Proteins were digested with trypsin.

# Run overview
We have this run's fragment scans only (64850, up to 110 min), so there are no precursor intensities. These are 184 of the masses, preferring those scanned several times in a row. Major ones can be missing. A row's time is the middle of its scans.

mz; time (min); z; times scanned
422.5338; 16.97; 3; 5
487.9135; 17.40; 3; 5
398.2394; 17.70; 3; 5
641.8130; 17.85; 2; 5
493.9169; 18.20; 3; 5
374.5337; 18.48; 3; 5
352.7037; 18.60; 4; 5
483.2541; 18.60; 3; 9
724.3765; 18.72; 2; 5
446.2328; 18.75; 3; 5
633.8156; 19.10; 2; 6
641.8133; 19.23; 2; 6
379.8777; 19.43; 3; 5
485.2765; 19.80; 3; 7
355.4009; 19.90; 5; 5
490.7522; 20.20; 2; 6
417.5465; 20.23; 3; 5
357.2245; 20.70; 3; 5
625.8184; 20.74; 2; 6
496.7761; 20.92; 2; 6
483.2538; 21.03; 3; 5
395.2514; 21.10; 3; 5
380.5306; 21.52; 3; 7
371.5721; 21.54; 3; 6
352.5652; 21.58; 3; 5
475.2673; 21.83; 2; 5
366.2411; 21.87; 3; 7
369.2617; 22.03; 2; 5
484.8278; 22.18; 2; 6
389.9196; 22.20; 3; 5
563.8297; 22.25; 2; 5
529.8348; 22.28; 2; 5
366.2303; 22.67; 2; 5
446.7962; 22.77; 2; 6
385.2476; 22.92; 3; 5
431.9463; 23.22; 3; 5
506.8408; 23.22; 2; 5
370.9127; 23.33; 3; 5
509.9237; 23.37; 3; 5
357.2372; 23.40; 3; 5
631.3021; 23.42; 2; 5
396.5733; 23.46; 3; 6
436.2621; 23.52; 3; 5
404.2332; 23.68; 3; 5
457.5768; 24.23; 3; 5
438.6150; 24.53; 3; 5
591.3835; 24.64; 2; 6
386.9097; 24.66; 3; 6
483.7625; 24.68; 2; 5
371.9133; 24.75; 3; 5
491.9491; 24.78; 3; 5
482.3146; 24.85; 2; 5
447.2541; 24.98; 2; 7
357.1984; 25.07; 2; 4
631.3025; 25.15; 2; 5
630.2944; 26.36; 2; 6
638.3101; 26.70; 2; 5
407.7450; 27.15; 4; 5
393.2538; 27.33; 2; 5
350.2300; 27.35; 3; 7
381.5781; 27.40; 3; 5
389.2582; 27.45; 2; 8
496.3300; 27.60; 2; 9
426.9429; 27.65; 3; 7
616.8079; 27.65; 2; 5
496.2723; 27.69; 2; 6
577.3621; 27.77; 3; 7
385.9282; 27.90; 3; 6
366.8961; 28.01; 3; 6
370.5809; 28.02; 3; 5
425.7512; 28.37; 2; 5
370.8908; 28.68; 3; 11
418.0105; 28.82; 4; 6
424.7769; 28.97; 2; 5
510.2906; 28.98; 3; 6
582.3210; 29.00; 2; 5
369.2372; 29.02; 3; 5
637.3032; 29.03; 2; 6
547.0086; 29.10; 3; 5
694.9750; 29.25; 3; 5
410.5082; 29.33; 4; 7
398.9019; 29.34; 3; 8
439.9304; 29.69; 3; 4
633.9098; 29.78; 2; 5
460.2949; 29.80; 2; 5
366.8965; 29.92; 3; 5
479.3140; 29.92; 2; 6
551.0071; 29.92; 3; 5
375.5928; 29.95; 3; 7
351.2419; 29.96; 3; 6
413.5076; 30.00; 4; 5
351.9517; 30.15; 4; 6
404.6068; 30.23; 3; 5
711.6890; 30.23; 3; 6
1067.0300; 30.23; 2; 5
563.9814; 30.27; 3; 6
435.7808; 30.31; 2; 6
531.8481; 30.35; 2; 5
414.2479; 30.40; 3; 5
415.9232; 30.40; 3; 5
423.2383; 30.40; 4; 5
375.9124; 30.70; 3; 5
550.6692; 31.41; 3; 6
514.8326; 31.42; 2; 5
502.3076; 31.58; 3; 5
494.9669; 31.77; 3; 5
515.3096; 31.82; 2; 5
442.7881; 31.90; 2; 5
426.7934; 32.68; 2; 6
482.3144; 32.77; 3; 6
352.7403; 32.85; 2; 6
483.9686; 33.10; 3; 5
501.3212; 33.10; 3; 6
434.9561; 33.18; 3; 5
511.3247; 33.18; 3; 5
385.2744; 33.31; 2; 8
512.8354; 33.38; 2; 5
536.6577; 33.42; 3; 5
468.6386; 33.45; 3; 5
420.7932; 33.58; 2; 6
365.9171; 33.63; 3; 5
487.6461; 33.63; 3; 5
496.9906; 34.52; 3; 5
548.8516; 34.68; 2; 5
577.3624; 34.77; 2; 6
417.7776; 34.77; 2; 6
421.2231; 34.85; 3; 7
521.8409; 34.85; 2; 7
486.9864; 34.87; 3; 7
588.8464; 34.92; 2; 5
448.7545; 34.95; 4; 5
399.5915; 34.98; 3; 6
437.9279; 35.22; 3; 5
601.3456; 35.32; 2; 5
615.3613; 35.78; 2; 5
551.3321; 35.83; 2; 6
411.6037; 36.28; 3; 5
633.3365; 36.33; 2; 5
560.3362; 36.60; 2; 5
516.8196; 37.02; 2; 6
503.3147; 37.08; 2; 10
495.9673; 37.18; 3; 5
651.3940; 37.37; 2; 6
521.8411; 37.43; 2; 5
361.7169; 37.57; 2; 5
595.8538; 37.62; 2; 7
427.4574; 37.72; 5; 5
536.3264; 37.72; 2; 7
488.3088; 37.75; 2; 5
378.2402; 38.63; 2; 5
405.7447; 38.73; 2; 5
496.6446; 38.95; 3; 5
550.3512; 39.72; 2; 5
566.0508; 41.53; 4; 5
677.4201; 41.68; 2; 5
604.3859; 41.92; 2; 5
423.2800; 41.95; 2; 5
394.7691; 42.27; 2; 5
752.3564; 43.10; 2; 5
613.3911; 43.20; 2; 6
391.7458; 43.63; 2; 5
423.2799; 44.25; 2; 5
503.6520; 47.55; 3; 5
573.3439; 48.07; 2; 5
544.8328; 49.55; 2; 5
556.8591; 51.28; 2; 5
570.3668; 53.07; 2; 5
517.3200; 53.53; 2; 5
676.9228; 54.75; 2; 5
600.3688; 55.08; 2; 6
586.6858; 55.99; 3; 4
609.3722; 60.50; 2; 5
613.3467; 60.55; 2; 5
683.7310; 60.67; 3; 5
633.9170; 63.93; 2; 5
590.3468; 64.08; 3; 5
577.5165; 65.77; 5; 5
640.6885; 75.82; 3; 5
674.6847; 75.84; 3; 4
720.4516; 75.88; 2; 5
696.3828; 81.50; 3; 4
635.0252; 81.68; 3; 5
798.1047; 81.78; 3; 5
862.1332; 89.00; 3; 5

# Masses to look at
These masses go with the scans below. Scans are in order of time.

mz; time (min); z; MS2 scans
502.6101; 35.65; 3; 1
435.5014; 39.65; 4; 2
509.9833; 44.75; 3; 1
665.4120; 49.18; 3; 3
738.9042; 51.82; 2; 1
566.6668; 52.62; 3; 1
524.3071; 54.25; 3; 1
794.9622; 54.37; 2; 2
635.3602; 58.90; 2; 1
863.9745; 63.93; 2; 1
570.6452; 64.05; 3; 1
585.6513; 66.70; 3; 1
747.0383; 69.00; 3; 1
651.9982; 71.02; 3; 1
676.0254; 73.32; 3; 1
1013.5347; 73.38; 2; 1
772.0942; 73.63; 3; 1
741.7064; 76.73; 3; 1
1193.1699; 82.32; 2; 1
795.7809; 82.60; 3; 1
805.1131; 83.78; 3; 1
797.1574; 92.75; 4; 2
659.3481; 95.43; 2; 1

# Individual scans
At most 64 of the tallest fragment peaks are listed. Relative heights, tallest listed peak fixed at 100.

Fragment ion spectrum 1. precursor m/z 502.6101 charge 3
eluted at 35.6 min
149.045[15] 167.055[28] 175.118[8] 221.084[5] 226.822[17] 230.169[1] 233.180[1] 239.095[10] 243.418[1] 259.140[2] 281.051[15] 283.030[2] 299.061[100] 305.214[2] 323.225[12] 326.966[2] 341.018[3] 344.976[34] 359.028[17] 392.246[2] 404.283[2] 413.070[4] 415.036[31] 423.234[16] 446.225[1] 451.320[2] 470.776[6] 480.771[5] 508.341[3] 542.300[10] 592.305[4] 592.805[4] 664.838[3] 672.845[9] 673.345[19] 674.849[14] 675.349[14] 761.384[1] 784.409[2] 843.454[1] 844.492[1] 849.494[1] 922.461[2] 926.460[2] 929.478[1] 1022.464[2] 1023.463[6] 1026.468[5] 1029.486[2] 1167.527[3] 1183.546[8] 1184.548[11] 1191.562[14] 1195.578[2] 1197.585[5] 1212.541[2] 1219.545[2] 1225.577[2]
Explained peaks: no ion series assigned
Rank 1: unassigned

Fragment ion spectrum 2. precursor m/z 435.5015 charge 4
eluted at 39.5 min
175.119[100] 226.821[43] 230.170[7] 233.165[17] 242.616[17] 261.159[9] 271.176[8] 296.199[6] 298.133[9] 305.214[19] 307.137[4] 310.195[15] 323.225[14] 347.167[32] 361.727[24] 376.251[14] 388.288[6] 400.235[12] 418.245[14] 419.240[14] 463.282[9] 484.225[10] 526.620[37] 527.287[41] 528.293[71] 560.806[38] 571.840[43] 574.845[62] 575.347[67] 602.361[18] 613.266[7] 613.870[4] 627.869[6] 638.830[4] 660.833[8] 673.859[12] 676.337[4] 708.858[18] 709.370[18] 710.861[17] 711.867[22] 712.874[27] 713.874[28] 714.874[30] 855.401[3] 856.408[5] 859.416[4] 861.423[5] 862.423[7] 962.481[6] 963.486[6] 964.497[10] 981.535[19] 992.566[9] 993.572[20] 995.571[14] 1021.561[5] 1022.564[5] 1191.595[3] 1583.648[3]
Explained peaks: y1 = 175.119; y3^2+ = 361.727; y4^2+ = 419.240; y6^2+ = 560.806; b1 = 376.251; b2 = 463.282; b3^2+ = 310.195; y8-NH3^2+ = 673.859; b3-NH3 = 602.361; intact tag = 305.214
Rank 1: (+304.21)-ASRPWDK(+304.21)DR, probability 90%

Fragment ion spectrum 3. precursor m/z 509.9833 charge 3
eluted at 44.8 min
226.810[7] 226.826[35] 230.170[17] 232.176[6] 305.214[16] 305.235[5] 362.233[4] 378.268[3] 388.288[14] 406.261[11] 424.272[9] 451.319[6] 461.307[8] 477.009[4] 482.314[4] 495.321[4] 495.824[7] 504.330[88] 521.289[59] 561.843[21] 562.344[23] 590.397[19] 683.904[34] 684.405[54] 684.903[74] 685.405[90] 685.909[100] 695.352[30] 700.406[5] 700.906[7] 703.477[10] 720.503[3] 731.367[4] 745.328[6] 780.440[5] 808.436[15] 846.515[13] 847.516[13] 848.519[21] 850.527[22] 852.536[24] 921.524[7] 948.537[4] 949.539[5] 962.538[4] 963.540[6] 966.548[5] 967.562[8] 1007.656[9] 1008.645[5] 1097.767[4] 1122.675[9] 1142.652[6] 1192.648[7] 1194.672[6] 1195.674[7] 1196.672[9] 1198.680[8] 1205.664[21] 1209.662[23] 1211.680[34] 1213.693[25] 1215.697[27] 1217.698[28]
Explained peaks: y1 = 451.319; y3 = 720.503; y5 = 1007.656; y5^2+ = 504.330; y6 = 1122.675; y6^2+ = 561.843; b1 = 406.261; b2 = 521.289; b4 = 808.436; b5 = 921.524; y2-NH3 = 590.397; y3-NH3 = 703.477; y5-NH3^2+ = 495.824; a1 = 378.268; a4 = 780.440; intact tag = 305.214; y6^2+ iso1 = 562.344
Rank 1: (+304.21)-TDRMLRK(+304.21), probability 85%

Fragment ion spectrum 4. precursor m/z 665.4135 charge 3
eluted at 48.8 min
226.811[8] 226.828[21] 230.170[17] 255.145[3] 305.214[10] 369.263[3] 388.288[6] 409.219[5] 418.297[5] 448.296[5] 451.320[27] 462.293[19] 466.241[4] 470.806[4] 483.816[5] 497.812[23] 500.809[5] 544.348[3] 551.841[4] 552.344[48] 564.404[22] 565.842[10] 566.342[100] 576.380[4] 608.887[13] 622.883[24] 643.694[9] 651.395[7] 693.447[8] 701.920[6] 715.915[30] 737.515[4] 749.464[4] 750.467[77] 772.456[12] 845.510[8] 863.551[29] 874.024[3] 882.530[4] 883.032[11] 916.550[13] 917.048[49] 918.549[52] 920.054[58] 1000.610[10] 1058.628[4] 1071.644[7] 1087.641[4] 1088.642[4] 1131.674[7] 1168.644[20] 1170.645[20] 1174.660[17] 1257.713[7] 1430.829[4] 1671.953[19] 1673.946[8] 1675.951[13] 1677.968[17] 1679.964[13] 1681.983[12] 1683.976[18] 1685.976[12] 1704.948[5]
Explained peaks: y1 = 451.320; y2 = 564.404; y3 = 693.447; y4 = 750.467; y5 = 863.551; y6 = 1000.610; y6^2+ = 500.809; y7 = 1071.644; y9 = 1257.713; b1 = 737.515; b1^2+ = 369.263; b3^2+ = 462.293; b4^2+ = 497.812; b5 = 1131.674; b5^2+ = 566.342; b6^2+ = 622.883; b7^2+ = 651.395; b8 = 1430.829; b8^2+ = 715.915; b9^2+ = 772.456; intact tag = 305.214
Rank 1: (+304.21)-K(+304.21)GEAHIGELK(+304.21), probability 99%

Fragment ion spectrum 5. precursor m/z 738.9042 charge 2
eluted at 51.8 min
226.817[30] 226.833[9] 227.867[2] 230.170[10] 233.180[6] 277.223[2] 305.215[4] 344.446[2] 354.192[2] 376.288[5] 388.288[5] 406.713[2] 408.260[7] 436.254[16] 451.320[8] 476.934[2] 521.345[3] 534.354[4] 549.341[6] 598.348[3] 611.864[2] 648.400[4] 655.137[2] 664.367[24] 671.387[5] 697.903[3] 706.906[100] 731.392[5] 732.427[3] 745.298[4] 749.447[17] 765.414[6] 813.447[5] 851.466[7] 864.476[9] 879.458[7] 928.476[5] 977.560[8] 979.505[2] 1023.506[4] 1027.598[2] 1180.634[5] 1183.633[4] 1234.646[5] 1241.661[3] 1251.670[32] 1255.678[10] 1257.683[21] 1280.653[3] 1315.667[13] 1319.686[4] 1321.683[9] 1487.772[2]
Explained peaks: y1 = 451.320; y4 = 813.447; y5 = 928.476; b1 = 436.254; b2 = 549.341; b3 = 664.367; b4 = 765.414; b5 = 879.458; y2-CH4SO = 534.354; y3-CH4SO = 648.400; y4-CH4SO = 749.447; y5-CH4SO = 864.476; y6-CH4SO = 977.560; a1 = 408.260; a2 = 521.345; a5 = 851.466; parent-CH4SO^2+ = 706.906; intact tag = 305.215
Rank 1: (+304.21)-MLDTNM(+15.99)K(+304.21), probability 99%

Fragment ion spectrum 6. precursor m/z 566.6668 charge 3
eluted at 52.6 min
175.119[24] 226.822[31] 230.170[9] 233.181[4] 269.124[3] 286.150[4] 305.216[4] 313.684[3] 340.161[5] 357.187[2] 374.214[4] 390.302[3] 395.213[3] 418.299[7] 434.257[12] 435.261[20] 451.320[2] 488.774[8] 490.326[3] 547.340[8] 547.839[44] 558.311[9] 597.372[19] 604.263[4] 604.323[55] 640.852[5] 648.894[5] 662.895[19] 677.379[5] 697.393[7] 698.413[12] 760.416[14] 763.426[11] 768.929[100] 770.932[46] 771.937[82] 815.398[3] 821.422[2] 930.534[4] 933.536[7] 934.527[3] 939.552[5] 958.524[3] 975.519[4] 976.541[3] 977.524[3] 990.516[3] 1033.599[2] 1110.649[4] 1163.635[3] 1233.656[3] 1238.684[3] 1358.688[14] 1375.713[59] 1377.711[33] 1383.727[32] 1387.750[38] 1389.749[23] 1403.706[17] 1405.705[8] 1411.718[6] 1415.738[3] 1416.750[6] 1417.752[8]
Explained peaks: y1 = 175.119; y3 = 374.214; y5 = 604.323; y8^2+ = 640.852; b1 = 418.299; b2 = 547.340; b3^2+ = 490.326; b4^2+ = 547.839; b5^2+ = 597.372; b6^2+ = 662.895; b7^2+ = 698.413; y2-NH3 = 286.150; y3-NH3 = 357.187; a1 = 390.302; int. EK(+304.21)D = 677.379; intact tag = 305.216
Rank 1: (+304.21)-LEK(+304.21)DVMAQR, probability 99%

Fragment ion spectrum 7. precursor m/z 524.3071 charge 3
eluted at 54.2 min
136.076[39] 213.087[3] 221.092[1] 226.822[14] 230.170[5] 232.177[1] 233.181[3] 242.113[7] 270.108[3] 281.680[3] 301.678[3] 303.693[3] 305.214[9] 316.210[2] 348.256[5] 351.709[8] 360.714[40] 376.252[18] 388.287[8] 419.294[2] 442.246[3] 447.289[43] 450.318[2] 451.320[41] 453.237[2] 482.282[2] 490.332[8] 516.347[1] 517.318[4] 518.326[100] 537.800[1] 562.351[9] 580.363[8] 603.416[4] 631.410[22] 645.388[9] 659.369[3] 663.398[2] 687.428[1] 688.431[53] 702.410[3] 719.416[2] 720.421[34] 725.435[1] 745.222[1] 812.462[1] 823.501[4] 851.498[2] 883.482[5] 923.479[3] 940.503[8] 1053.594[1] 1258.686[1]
Explained peaks: y1 = 451.320; y2 = 580.363; y3 = 663.398; y4 = 720.421; y4^2+ = 360.714; y5 = 883.482; y5^2+ = 442.246; y6 = 940.503; y7 = 1053.594; b1 = 376.252; b2 = 447.289; b3 = 518.326; b4 = 631.410; b5 = 688.431; b6 = 851.498; y2-H2O = 562.351; y2-H2O^2+ = 281.680; y3-H2O = 645.388; y4-H2O = 702.410; y4-H2O^2+ = 351.709; y6-NH3 = 923.479; a1 = 348.256; a2 = 419.294; a3 = 490.332; a4 = 603.416; a6 = 823.501; int. T(-18.01)E = 213.087; int. GY = 221.092; int. GT(-18.01)E = 270.108; imm Y = 136.076; intact tag = 305.214
Rank 1: (+304.21)-AAALGYGT(-18.01)EK(+304.21), probability 85%; else (+304.21)-AAALGYGTE(-18.01)K(+304.21), probability 5%
Too few site-determining ions to place the modification firmly.

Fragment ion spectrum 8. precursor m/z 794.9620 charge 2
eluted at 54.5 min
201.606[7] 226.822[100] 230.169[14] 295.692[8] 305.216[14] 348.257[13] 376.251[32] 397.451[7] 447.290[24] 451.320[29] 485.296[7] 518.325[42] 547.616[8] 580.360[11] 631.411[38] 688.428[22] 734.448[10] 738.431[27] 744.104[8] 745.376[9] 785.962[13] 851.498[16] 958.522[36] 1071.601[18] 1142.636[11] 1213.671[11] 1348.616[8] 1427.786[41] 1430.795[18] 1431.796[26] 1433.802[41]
Compared with scan 7, this peptide measures about 18.01 Da heavier. The peaks in common include scan 7's b1, b2, b3, b4, b5, b6, y1 and y2. Moved by the same mass: scan 7's y4 to 738.431, y6 to 958.522, y7 to 1071.601.
Explained peaks: y1 = 451.320; y2 = 580.360; y4 = 738.431; y6 = 958.522; y7 = 1071.601; y8 = 1142.636; y9 = 1213.671; b1 = 376.251; b2 = 447.290; b3 = 518.325; b4 = 631.411; b5 = 688.428; b6 = 851.498; a1 = 348.257; parent-H2O^2+ = 785.962; intact tag = 305.216
Rank 1: (+304.21)-AAALGYGTEK(+304.21), probability 99%

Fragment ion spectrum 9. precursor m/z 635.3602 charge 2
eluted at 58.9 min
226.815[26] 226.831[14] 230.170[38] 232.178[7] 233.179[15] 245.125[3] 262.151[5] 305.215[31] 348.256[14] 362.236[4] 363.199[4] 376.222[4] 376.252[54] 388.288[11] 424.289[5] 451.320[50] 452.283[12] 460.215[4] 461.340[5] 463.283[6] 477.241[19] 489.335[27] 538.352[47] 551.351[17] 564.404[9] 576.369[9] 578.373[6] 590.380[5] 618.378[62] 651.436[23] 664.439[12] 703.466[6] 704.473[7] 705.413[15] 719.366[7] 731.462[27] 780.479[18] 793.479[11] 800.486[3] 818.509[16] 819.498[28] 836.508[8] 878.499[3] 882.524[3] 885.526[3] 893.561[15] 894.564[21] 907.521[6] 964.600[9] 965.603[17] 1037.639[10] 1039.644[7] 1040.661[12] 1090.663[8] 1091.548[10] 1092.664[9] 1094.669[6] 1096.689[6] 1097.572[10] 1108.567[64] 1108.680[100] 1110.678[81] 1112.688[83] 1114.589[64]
Explained peaks: y2 = 262.151; y3 = 363.199; y4 = 477.241; y6 = 719.366; b1 = 452.283; b2 = 551.351; b3 = 664.439; b4 = 793.479; b5 = 907.521; y2-NH3 = 245.125; y4-NH3 = 460.215; a1 = 424.289; intact tag = 305.215
Rank 1: (+304.21)-FVLENTSR, probability 90%

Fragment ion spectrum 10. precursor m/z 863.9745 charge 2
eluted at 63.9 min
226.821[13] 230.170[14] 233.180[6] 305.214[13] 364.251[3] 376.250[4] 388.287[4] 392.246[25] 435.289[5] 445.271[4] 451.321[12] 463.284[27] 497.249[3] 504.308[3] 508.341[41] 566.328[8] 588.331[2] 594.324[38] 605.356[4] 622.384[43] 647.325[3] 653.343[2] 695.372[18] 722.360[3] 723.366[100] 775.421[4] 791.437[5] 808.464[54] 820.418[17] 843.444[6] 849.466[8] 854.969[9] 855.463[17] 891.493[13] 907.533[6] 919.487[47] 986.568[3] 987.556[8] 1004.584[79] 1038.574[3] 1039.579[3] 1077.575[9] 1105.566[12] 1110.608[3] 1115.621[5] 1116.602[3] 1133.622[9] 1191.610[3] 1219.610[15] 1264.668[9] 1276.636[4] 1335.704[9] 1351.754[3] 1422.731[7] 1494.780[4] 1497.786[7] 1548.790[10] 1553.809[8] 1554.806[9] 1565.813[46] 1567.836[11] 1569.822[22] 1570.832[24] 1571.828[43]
Explained peaks: y1 = 451.321; y2 = 508.341; y3 = 622.384; y4 = 808.464; y5 = 907.533; y6 = 1004.584; y7 = 1133.622; y8 = 1264.668; y9 = 1335.704; b1 = 392.246; b2 = 463.284; b3 = 594.324; b4 = 723.366; b5 = 820.418; b6 = 919.487; b7 = 1105.566; b8 = 1219.610; b9 = 1276.636; y3-NH3 = 605.356; y4-NH3 = 791.437; y6-NH3 = 987.556; y7-H2O = 1115.621; y7-NH3 = 1116.602; b2-H2O = 445.271; a1 = 364.251; a2 = 435.289; a3 = 566.328; a4 = 695.372; a6 = 891.493; a7 = 1077.575; a8 = 1191.610; parent-H2O^2+ = 854.969; parent-NH3^2+ = 855.463; int. PVWN = 497.249; intact tag = 305.214
Rank 1: (+304.21)-SAMEPVWNGK(+304.21), probability 99%

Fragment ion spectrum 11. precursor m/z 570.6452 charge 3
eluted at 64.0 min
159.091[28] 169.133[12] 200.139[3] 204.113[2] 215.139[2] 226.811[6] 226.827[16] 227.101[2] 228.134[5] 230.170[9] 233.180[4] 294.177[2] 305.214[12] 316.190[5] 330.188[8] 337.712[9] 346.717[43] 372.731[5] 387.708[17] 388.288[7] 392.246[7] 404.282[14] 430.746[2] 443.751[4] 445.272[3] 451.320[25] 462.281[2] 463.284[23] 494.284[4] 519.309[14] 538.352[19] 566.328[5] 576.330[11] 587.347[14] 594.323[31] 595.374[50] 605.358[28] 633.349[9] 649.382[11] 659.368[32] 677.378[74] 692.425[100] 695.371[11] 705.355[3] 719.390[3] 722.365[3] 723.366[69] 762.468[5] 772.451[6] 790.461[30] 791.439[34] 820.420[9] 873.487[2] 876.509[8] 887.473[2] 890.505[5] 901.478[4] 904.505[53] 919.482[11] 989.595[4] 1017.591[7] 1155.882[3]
Against scan 10, the neutral mass is about 17.02 Da lighter. The peaks in common include that scan's b1, b2, b3, b4, b5, b6 and y1. Moved by the same mass: that scan's y3 to 605.358, y4 to 791.439, y5 to 890.505.
Explained peaks: y1 = 451.320; y3 = 605.358; y4 = 791.439; y5 = 890.505; y6^2+ = 494.284; b1 = 392.246; b2 = 463.284; b3 = 594.323; b4 = 723.366; b5 = 820.420; b6 = 919.482; y3-H2O = 587.347; y4-NH3^2+ = 387.708; y5-NH3 = 873.487; b2-H2O = 445.272; b4-H2O = 705.355; b6-H2O = 901.478; a3 = 566.328; a4 = 695.371; imm W = 159.091; intact tag = 305.214
Rank 1: (+304.21)-SAMEPVWN(-17.03)GK(+304.21), probability 75%

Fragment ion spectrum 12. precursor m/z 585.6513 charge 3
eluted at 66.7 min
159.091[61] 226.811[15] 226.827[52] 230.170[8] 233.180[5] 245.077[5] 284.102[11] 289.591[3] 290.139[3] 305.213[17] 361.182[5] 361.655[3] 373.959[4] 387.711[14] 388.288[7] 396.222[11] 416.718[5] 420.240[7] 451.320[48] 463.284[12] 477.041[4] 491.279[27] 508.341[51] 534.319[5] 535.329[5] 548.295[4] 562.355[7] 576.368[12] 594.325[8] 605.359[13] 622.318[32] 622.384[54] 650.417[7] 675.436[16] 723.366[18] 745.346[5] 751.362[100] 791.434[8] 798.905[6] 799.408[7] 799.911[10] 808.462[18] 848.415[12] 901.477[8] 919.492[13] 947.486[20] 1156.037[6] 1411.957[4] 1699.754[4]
Compared with scan 10, this peptide measures about 28.00 Da heavier. Recurring here: scan 10's y1, y2, y3 and y4. Shifted by that mass: scan 10's b1 to 420.240, b2 to 491.279, b3 to 622.318, b4 to 751.362, b5 to 848.415.
Explained peaks: y1 = 451.320; y2 = 508.341; y3 = 622.384; y4 = 808.462; b1 = 420.240; b2 = 491.279; b3 = 622.318; b4 = 751.362; b5 = 848.415; b6 = 947.486; y3-NH3 = 605.359; y4-NH3 = 791.434; y4-NH3^2+ = 396.222; a2 = 463.284; a3 = 594.325; a4 = 723.366; a6 = 919.492; imm W = 159.091; intact tag = 305.213
Rank 1: (+304.21)-S(+27.99)AMEPVWNGK(+304.21), probability 90%

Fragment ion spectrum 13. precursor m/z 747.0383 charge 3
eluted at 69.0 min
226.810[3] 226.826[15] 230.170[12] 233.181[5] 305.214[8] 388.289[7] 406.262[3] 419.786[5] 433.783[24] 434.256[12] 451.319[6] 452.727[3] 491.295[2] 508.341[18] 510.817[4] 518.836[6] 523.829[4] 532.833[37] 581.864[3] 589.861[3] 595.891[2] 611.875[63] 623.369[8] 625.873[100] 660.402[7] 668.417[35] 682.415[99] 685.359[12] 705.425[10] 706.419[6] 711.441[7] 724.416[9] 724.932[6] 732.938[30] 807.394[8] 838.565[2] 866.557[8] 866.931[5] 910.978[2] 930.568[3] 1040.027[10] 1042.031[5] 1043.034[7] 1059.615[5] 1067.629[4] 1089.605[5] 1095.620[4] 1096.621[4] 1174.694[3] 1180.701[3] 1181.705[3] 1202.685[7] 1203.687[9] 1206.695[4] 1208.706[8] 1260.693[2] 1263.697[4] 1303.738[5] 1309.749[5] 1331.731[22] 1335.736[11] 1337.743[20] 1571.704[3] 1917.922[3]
Explained peaks: y1 = 451.319; y2 = 508.341; y4 = 724.416; b1 = 491.295; b4 = 807.394; intact tag = 305.214
Rank 1: (+304.21)-WSNDPM(+15.99)IMGYSEGK(+304.21), probability 45%; else (+304.21)-WSNDPMIM(+15.99)GYSEGK(+304.21), probability 45%
Too few site-determining ions to place the modification firmly.

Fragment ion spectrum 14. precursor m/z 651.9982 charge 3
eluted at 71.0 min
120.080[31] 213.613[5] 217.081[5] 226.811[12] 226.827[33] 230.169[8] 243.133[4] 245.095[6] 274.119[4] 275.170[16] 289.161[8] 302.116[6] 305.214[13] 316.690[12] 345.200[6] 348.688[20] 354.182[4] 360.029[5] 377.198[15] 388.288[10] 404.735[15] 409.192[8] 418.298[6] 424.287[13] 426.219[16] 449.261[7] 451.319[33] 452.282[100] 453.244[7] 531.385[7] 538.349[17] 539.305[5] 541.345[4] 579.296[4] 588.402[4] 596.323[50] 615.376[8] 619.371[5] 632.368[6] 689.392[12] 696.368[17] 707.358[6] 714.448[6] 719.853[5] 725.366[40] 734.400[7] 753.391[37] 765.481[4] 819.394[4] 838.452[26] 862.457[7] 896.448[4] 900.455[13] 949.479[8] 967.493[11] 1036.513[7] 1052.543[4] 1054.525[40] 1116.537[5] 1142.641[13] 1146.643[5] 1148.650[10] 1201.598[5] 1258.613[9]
Explained peaks: y2 = 289.161; y3 = 426.219; y3^2+ = 213.613; y4 = 539.305; y5 = 596.323; y6 = 725.366; y7 = 838.452; y8 = 967.493; y9 = 1054.525; y10 = 1201.598; y11 = 1258.613; b1 = 452.282; b3 = 696.368; b4 = 753.391; b5 = 900.455; b7 = 1116.537; y3-NH3 = 409.192; y5-NH3 = 579.296; y6-H2O = 707.358; y6-H2O^2+ = 354.182; y8-H2O = 949.479; y9-H2O = 1036.513; b3-CH4SO = 632.368; b4-CH4SO = 689.392; a1 = 424.287; int. SE = 217.081; int. EL = 243.133; int. PM(+15.99) = 245.095; int. PM(+15.99)G = 302.116; imm F = 120.080; intact tag = 305.214
Rank 1: (+304.21)-FPM(+15.99)GFSELEGIHNR, probability 99%

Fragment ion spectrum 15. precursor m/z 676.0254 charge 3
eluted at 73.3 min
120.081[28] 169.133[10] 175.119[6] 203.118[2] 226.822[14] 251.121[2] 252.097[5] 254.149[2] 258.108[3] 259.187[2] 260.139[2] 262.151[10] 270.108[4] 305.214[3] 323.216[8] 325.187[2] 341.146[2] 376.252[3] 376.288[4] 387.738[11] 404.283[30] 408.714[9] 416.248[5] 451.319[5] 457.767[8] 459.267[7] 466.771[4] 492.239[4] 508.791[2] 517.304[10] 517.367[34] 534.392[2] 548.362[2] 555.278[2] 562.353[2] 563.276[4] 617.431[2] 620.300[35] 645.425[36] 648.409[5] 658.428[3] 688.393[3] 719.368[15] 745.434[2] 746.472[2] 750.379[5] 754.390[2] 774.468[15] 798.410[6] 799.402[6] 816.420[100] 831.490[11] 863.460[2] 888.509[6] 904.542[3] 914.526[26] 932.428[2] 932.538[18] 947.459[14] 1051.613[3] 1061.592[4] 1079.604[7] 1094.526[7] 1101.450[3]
Explained peaks: y1 = 175.119; y2 = 262.151; y4 = 492.239; y5 = 563.276; y6 = 620.300; y7 = 719.368; y8 = 816.420; y8^2+ = 408.714; y9 = 947.459; y10 = 1094.526; b1 = 404.283; b2 = 517.367; b3 = 645.425; b4 = 774.468; b5 = 831.490; b6 = 932.538; b7 = 1079.604; y8-H2O = 798.410; y8-NH3 = 799.402; b6-H2O = 914.526; b7-H2O = 1061.592; a1 = 376.288; a3 = 617.431; a4 = 746.472; a6 = 904.542; a7 = 1051.613; int. PVG = 254.149; int. QE = 258.108; int. PVGA = 325.187; int. PVGATE = 555.278; imm F = 120.081; intact tag = 305.214
Rank 1: (+304.21)-VLQEGTFMPVGATESR, probability 99%

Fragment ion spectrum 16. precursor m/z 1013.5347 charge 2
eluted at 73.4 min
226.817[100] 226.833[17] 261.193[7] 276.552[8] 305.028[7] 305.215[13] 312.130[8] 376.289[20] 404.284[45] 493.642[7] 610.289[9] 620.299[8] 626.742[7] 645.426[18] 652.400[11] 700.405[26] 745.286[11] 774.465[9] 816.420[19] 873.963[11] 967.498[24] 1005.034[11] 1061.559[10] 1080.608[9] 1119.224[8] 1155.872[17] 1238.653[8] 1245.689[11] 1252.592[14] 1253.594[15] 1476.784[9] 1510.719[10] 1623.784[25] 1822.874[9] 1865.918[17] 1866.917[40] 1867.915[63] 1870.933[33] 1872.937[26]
The same neutral mass as scan 15, in a different charge state and at about the same time. The peaks in common include that scan's b1, b3, b4, y6 and y8.
Explained peaks: y6 = 620.299; y8 = 816.420; y12 = 1252.592; b1 = 404.284; b3 = 645.426; b4 = 774.465; a1 = 376.289; parent-NH3^2+ = 1005.034; intact tag = 305.215; y12 iso1 = 1253.594
Rank 1: (+304.21)-VLQEGTFMPVGATESR, probability 90%

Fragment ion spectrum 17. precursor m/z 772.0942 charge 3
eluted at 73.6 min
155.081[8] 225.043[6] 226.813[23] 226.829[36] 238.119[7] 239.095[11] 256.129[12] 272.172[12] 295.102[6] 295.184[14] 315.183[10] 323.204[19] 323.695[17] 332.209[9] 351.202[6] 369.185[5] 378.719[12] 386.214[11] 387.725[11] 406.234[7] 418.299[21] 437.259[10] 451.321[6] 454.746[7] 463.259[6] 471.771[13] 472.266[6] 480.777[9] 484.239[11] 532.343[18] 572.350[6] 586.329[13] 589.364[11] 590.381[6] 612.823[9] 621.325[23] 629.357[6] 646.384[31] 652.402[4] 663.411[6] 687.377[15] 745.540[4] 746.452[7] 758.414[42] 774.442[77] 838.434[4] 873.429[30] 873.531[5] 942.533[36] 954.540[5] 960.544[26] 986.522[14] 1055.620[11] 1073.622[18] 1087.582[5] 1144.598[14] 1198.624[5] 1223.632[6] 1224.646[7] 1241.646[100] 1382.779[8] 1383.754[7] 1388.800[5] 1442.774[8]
Explained peaks: y2 = 272.172; y3 = 386.214; y5 = 586.329; y6 = 687.377; y7 = 758.414; y8 = 873.429; y9 = 986.522; y10 = 1087.582; y11 = 1144.598; y12 = 1241.646; y12^2+ = 621.325; b1 = 418.299; b2 = 532.343; b3 = 589.364; b4 = 646.384; b5 = 774.442; b7 = 960.544; b8 = 1073.622; y3-NH3 = 369.185; y12-H2O = 1223.632; y12-NH3^2+ = 612.823; b4-NH3 = 629.357; b7-H2O = 942.533; b8-H2O = 1055.620; a5 = 746.452; int. PG = 155.081; int. PGT-H2O = 238.119; int. PGT = 256.129; int. PGTLD = 484.239
Rank 1: (+304.21)-LNGGQVSLPGTLDATSINPR, probability 99%

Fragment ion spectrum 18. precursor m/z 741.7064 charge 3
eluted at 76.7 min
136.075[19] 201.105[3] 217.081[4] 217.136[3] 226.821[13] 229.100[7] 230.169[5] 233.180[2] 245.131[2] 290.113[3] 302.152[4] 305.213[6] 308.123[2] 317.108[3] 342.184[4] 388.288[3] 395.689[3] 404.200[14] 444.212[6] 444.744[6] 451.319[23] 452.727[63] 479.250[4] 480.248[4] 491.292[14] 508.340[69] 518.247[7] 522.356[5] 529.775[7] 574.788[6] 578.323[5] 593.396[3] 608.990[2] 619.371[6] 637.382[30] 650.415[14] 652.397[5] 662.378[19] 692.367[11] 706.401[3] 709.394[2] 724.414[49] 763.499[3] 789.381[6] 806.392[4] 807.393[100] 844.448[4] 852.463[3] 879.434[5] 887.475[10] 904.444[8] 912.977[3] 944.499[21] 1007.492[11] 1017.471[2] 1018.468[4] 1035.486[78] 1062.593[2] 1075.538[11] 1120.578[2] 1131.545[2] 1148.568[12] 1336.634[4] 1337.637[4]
Explained peaks: y1 = 451.319; y2 = 508.340; y3 = 637.382; y4 = 724.414; y5 = 887.475; y6 = 944.499; y7 = 1075.538; b1 = 491.292; b2 = 578.323; b3 = 692.367; b4 = 807.393; b5 = 904.444; b6 = 1035.486; b7 = 1148.568; b9 = 1336.634; y3-H2O = 619.371; y4-H2O = 706.401; b4-H2O = 789.381; b6-H2O = 1017.471; b6-NH3 = 1018.468; b7-NH3 = 1131.545; a6 = 1007.492; a7 = 1120.578; int. PM-CO = 201.105; int. SE = 217.081; int. MI-CO = 217.136; int. PM = 229.100; int. MI = 245.131; int. GYS-H2O = 290.113; int. IMG = 302.152; int. GYS = 308.123; int. SND = 317.108; int. PMI = 342.184; imm Y = 136.075; intact tag = 305.213; b9 iso1 = 1337.637
Rank 1: (+304.21)-WSNDPMIMGYSEGK(+304.21), probability 99%

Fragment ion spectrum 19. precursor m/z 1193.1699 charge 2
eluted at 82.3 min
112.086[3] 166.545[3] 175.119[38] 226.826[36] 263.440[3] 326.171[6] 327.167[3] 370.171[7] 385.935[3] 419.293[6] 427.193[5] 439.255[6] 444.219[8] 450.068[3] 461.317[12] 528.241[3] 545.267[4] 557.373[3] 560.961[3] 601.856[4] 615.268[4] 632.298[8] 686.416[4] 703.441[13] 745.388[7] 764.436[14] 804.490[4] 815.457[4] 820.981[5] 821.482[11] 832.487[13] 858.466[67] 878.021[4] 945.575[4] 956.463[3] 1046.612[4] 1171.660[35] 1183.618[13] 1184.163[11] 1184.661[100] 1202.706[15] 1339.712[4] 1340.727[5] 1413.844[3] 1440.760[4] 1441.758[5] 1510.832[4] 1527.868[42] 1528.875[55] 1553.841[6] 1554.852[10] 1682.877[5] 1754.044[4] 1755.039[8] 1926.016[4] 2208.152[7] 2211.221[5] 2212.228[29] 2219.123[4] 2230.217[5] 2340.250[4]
Explained peaks: y1 = 175.119; y4 = 444.219; y5 = 545.267; y6 = 632.298; y7 = 745.388; y8 = 858.466; y11 = 1183.618; y13 = 1339.712; y14 = 1440.760; y15 = 1553.841; y16 = 1682.877; b1 = 461.317; b3 = 703.441; b4 = 832.487; b5 = 945.575; b6 = 1046.612; b8 = 1202.706; b11 = 1527.868; b11^2+ = 764.436; b12^2+ = 820.981; b13 = 1754.044; b18 = 2211.221; y3-NH3 = 370.171; y4-NH3 = 427.193; y5-NH3 = 528.241; y6-NH3 = 615.268; y9-NH3 = 956.463; b2-NH3 = 557.373; b3-NH3 = 686.416; b4-NH3 = 815.457; b11-NH3 = 1510.832; a4 = 804.490; parent-H2O^2+ = 1184.163; parent-NH3^2+ = 1184.661; int. PID = 326.171; int. PIDI = 439.255; imm R-NH3 = 112.086; y14 iso1 = 1441.758; b11 iso1 = 1528.875; y15 iso1 = 1554.852; b13 iso1 = 1755.039
Rank 1: (+304.21)-RIEELTGVPIDIISTGPDR, probability 99%

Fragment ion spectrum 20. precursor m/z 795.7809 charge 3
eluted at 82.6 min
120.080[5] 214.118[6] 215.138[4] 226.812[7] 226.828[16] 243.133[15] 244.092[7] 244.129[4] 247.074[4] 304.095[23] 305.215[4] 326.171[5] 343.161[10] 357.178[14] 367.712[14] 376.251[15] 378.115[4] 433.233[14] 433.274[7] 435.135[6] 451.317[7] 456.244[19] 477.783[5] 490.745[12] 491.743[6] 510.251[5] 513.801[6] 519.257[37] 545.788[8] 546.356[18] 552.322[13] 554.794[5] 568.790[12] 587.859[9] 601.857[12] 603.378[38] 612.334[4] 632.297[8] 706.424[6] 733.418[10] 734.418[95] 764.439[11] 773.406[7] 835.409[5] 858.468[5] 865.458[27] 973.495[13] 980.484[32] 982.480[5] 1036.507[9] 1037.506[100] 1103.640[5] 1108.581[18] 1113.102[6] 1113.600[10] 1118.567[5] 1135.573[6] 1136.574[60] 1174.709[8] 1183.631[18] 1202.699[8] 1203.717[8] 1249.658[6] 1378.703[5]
The same neutral mass as scan 19, at another charge and at about the same time. The peaks in common include scan 19's b8, b11^2+, y6, y8 and y11.
Explained peaks: y6 = 632.297; y8 = 858.468; y9 = 973.495; y11 = 1183.631; b7 = 1103.640; b7^2+ = 552.322; b8 = 1202.699; b8^2+ = 601.857; b11^2+ = 764.439; a8 = 1174.709; intact tag = 305.215
Rank 1: (+304.21)-RIEELTGVPIDIISTGPDR, probability 90%

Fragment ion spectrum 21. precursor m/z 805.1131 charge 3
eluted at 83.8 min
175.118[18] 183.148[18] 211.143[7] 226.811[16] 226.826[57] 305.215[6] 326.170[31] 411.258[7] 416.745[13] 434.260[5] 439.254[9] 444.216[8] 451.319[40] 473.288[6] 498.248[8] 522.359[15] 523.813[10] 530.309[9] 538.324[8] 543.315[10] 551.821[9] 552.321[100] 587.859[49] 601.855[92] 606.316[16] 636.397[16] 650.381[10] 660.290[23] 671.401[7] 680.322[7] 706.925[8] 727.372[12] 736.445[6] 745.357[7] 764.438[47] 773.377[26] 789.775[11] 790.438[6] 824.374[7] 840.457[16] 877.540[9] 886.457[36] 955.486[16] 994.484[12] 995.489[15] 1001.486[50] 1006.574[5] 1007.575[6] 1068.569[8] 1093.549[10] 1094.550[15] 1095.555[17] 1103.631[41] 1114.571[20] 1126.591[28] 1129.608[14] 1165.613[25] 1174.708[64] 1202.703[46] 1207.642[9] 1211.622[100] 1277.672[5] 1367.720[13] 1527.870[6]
Compared with scan 19, this peptide measures about 27.99 Da heavier. Recurring here: scan 19's b8, b11, b11^2+, y1 and y4. Moved by the same mass: that scan's y6 to 660.290, y7 to 773.377, y8 to 886.457, y11 to 1211.622, y13 to 1367.720.
Explained peaks: y1 = 175.118; y4 = 444.216; y6 = 660.290; y7 = 773.377; y8 = 886.457; y9 = 1001.486; y10 = 1114.571; y11 = 1211.622; y11^2+ = 606.316; y13 = 1367.720; b4^2+ = 416.745; b5^2+ = 473.288; b6^2+ = 523.813; b7 = 1103.631; b7^2+ = 552.321; b8 = 1202.703; b8^2+ = 601.855; b9^2+ = 650.381; b10^2+ = 706.925; b11 = 1527.870; b11^2+ = 764.438; b7-H2O^2+ = 543.315; a8 = 1174.708; int. PI-CO = 183.148; int. PI = 211.143; int. PID = 326.170; int. PIDI = 439.254; intact tag = 305.215
Rank 1: (+304.21)-RIEELTGVPIDIIS(+27.99)TGPDR, probability 50%; else (+304.21)-RIEELTGVPIDIIST(+27.99)GPDR, probability 35%
Too few site-determining ions to place the modification firmly.

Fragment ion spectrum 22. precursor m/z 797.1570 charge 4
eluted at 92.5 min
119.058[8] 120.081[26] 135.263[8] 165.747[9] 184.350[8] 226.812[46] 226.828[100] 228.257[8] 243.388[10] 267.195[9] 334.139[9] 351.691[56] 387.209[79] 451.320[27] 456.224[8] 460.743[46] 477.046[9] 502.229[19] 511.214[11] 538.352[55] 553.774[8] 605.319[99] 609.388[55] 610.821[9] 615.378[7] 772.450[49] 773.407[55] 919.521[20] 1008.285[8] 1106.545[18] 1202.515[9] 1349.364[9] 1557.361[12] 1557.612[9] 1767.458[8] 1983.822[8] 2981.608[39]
Explained peaks: y1 = 451.320; y2 = 538.352; y3 = 609.388; y4 = 772.450; y5 = 919.521; b3 = 605.319; b5 = 773.407; b8 = 1106.545; int. FAD = 334.139; int. PAFAD = 502.229; imm F = 120.081
Rank 1: (+304.21)-DANPAFADLMFEQN(+0.98)GLNLFYASK(+304.21), probability 70%; else (+304.21)-DANPAFADLMFEQNGLN(+0.98)LFYASK(+304.21), probability 15%

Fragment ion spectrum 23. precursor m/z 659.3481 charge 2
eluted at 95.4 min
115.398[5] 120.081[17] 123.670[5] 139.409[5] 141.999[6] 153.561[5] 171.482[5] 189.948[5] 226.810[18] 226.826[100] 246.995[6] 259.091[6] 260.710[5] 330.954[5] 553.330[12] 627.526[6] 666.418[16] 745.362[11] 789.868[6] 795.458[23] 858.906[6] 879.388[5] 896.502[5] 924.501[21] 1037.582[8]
Explained peaks: b2 = 553.330; b3 = 666.418; b4 = 795.458; b5 = 924.501; b6 = 1037.582; a5 = 896.502; imm F = 120.081
Rank 1: (+304.21)-TFLEELFD, probability 98%

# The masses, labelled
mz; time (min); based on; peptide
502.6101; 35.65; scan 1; unassigned
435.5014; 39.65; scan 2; (+304.21)-ASRPWDK(+304.21)DR
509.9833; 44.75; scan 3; (+304.21)-TDRMLRK(+304.21)
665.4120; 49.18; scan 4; (+304.21)-K(+304.21)GEAHIGELK(+304.21)
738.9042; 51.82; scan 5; (+304.21)-MLDTNM(+15.99)K(+304.21)
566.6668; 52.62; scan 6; (+304.21)-LEK(+304.21)DVMAQR
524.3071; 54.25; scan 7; (+304.21)-AAALGYGT(-18.01)EK(+304.21) (site uncertain)
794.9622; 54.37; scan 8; (+304.21)-AAALGYGTEK(+304.21)
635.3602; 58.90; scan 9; (+304.21)-FVLENTSR
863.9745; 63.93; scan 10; (+304.21)-SAMEPVWNGK(+304.21)
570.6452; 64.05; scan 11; (+304.21)-SAMEPVWN(-17.03)GK(+304.21) (uncertain)
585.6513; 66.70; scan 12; (+304.21)-S(+27.99)AMEPVWNGK(+304.21)
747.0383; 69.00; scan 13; (+304.21)-WSNDPM(+15.99)IMGYSEGK(+304.21) (site uncertain)
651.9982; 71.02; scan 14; (+304.21)-FPM(+15.99)GFSELEGIHNR
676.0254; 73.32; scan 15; (+304.21)-VLQEGTFMPVGATESR
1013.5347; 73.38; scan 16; (+304.21)-VLQEGTFMPVGATESR
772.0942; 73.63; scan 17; (+304.21)-LNGGQVSLPGTLDATSINPR
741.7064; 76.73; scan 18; (+304.21)-WSNDPMIMGYSEGK(+304.21)
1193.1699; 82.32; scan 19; (+304.21)-RIEELTGVPIDIISTGPDR
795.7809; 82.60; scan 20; (+304.21)-RIEELTGVPIDIISTGPDR
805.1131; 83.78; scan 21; (+304.21)-RIEELTGVPIDIIS(+27.99)TGPDR (site uncertain)
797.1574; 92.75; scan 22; (+304.21)-DANPAFADLMFEQN(+0.98)GLNLFYASK(+304.21) (uncertain)
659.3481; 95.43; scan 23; (+304.21)-TFLEELFD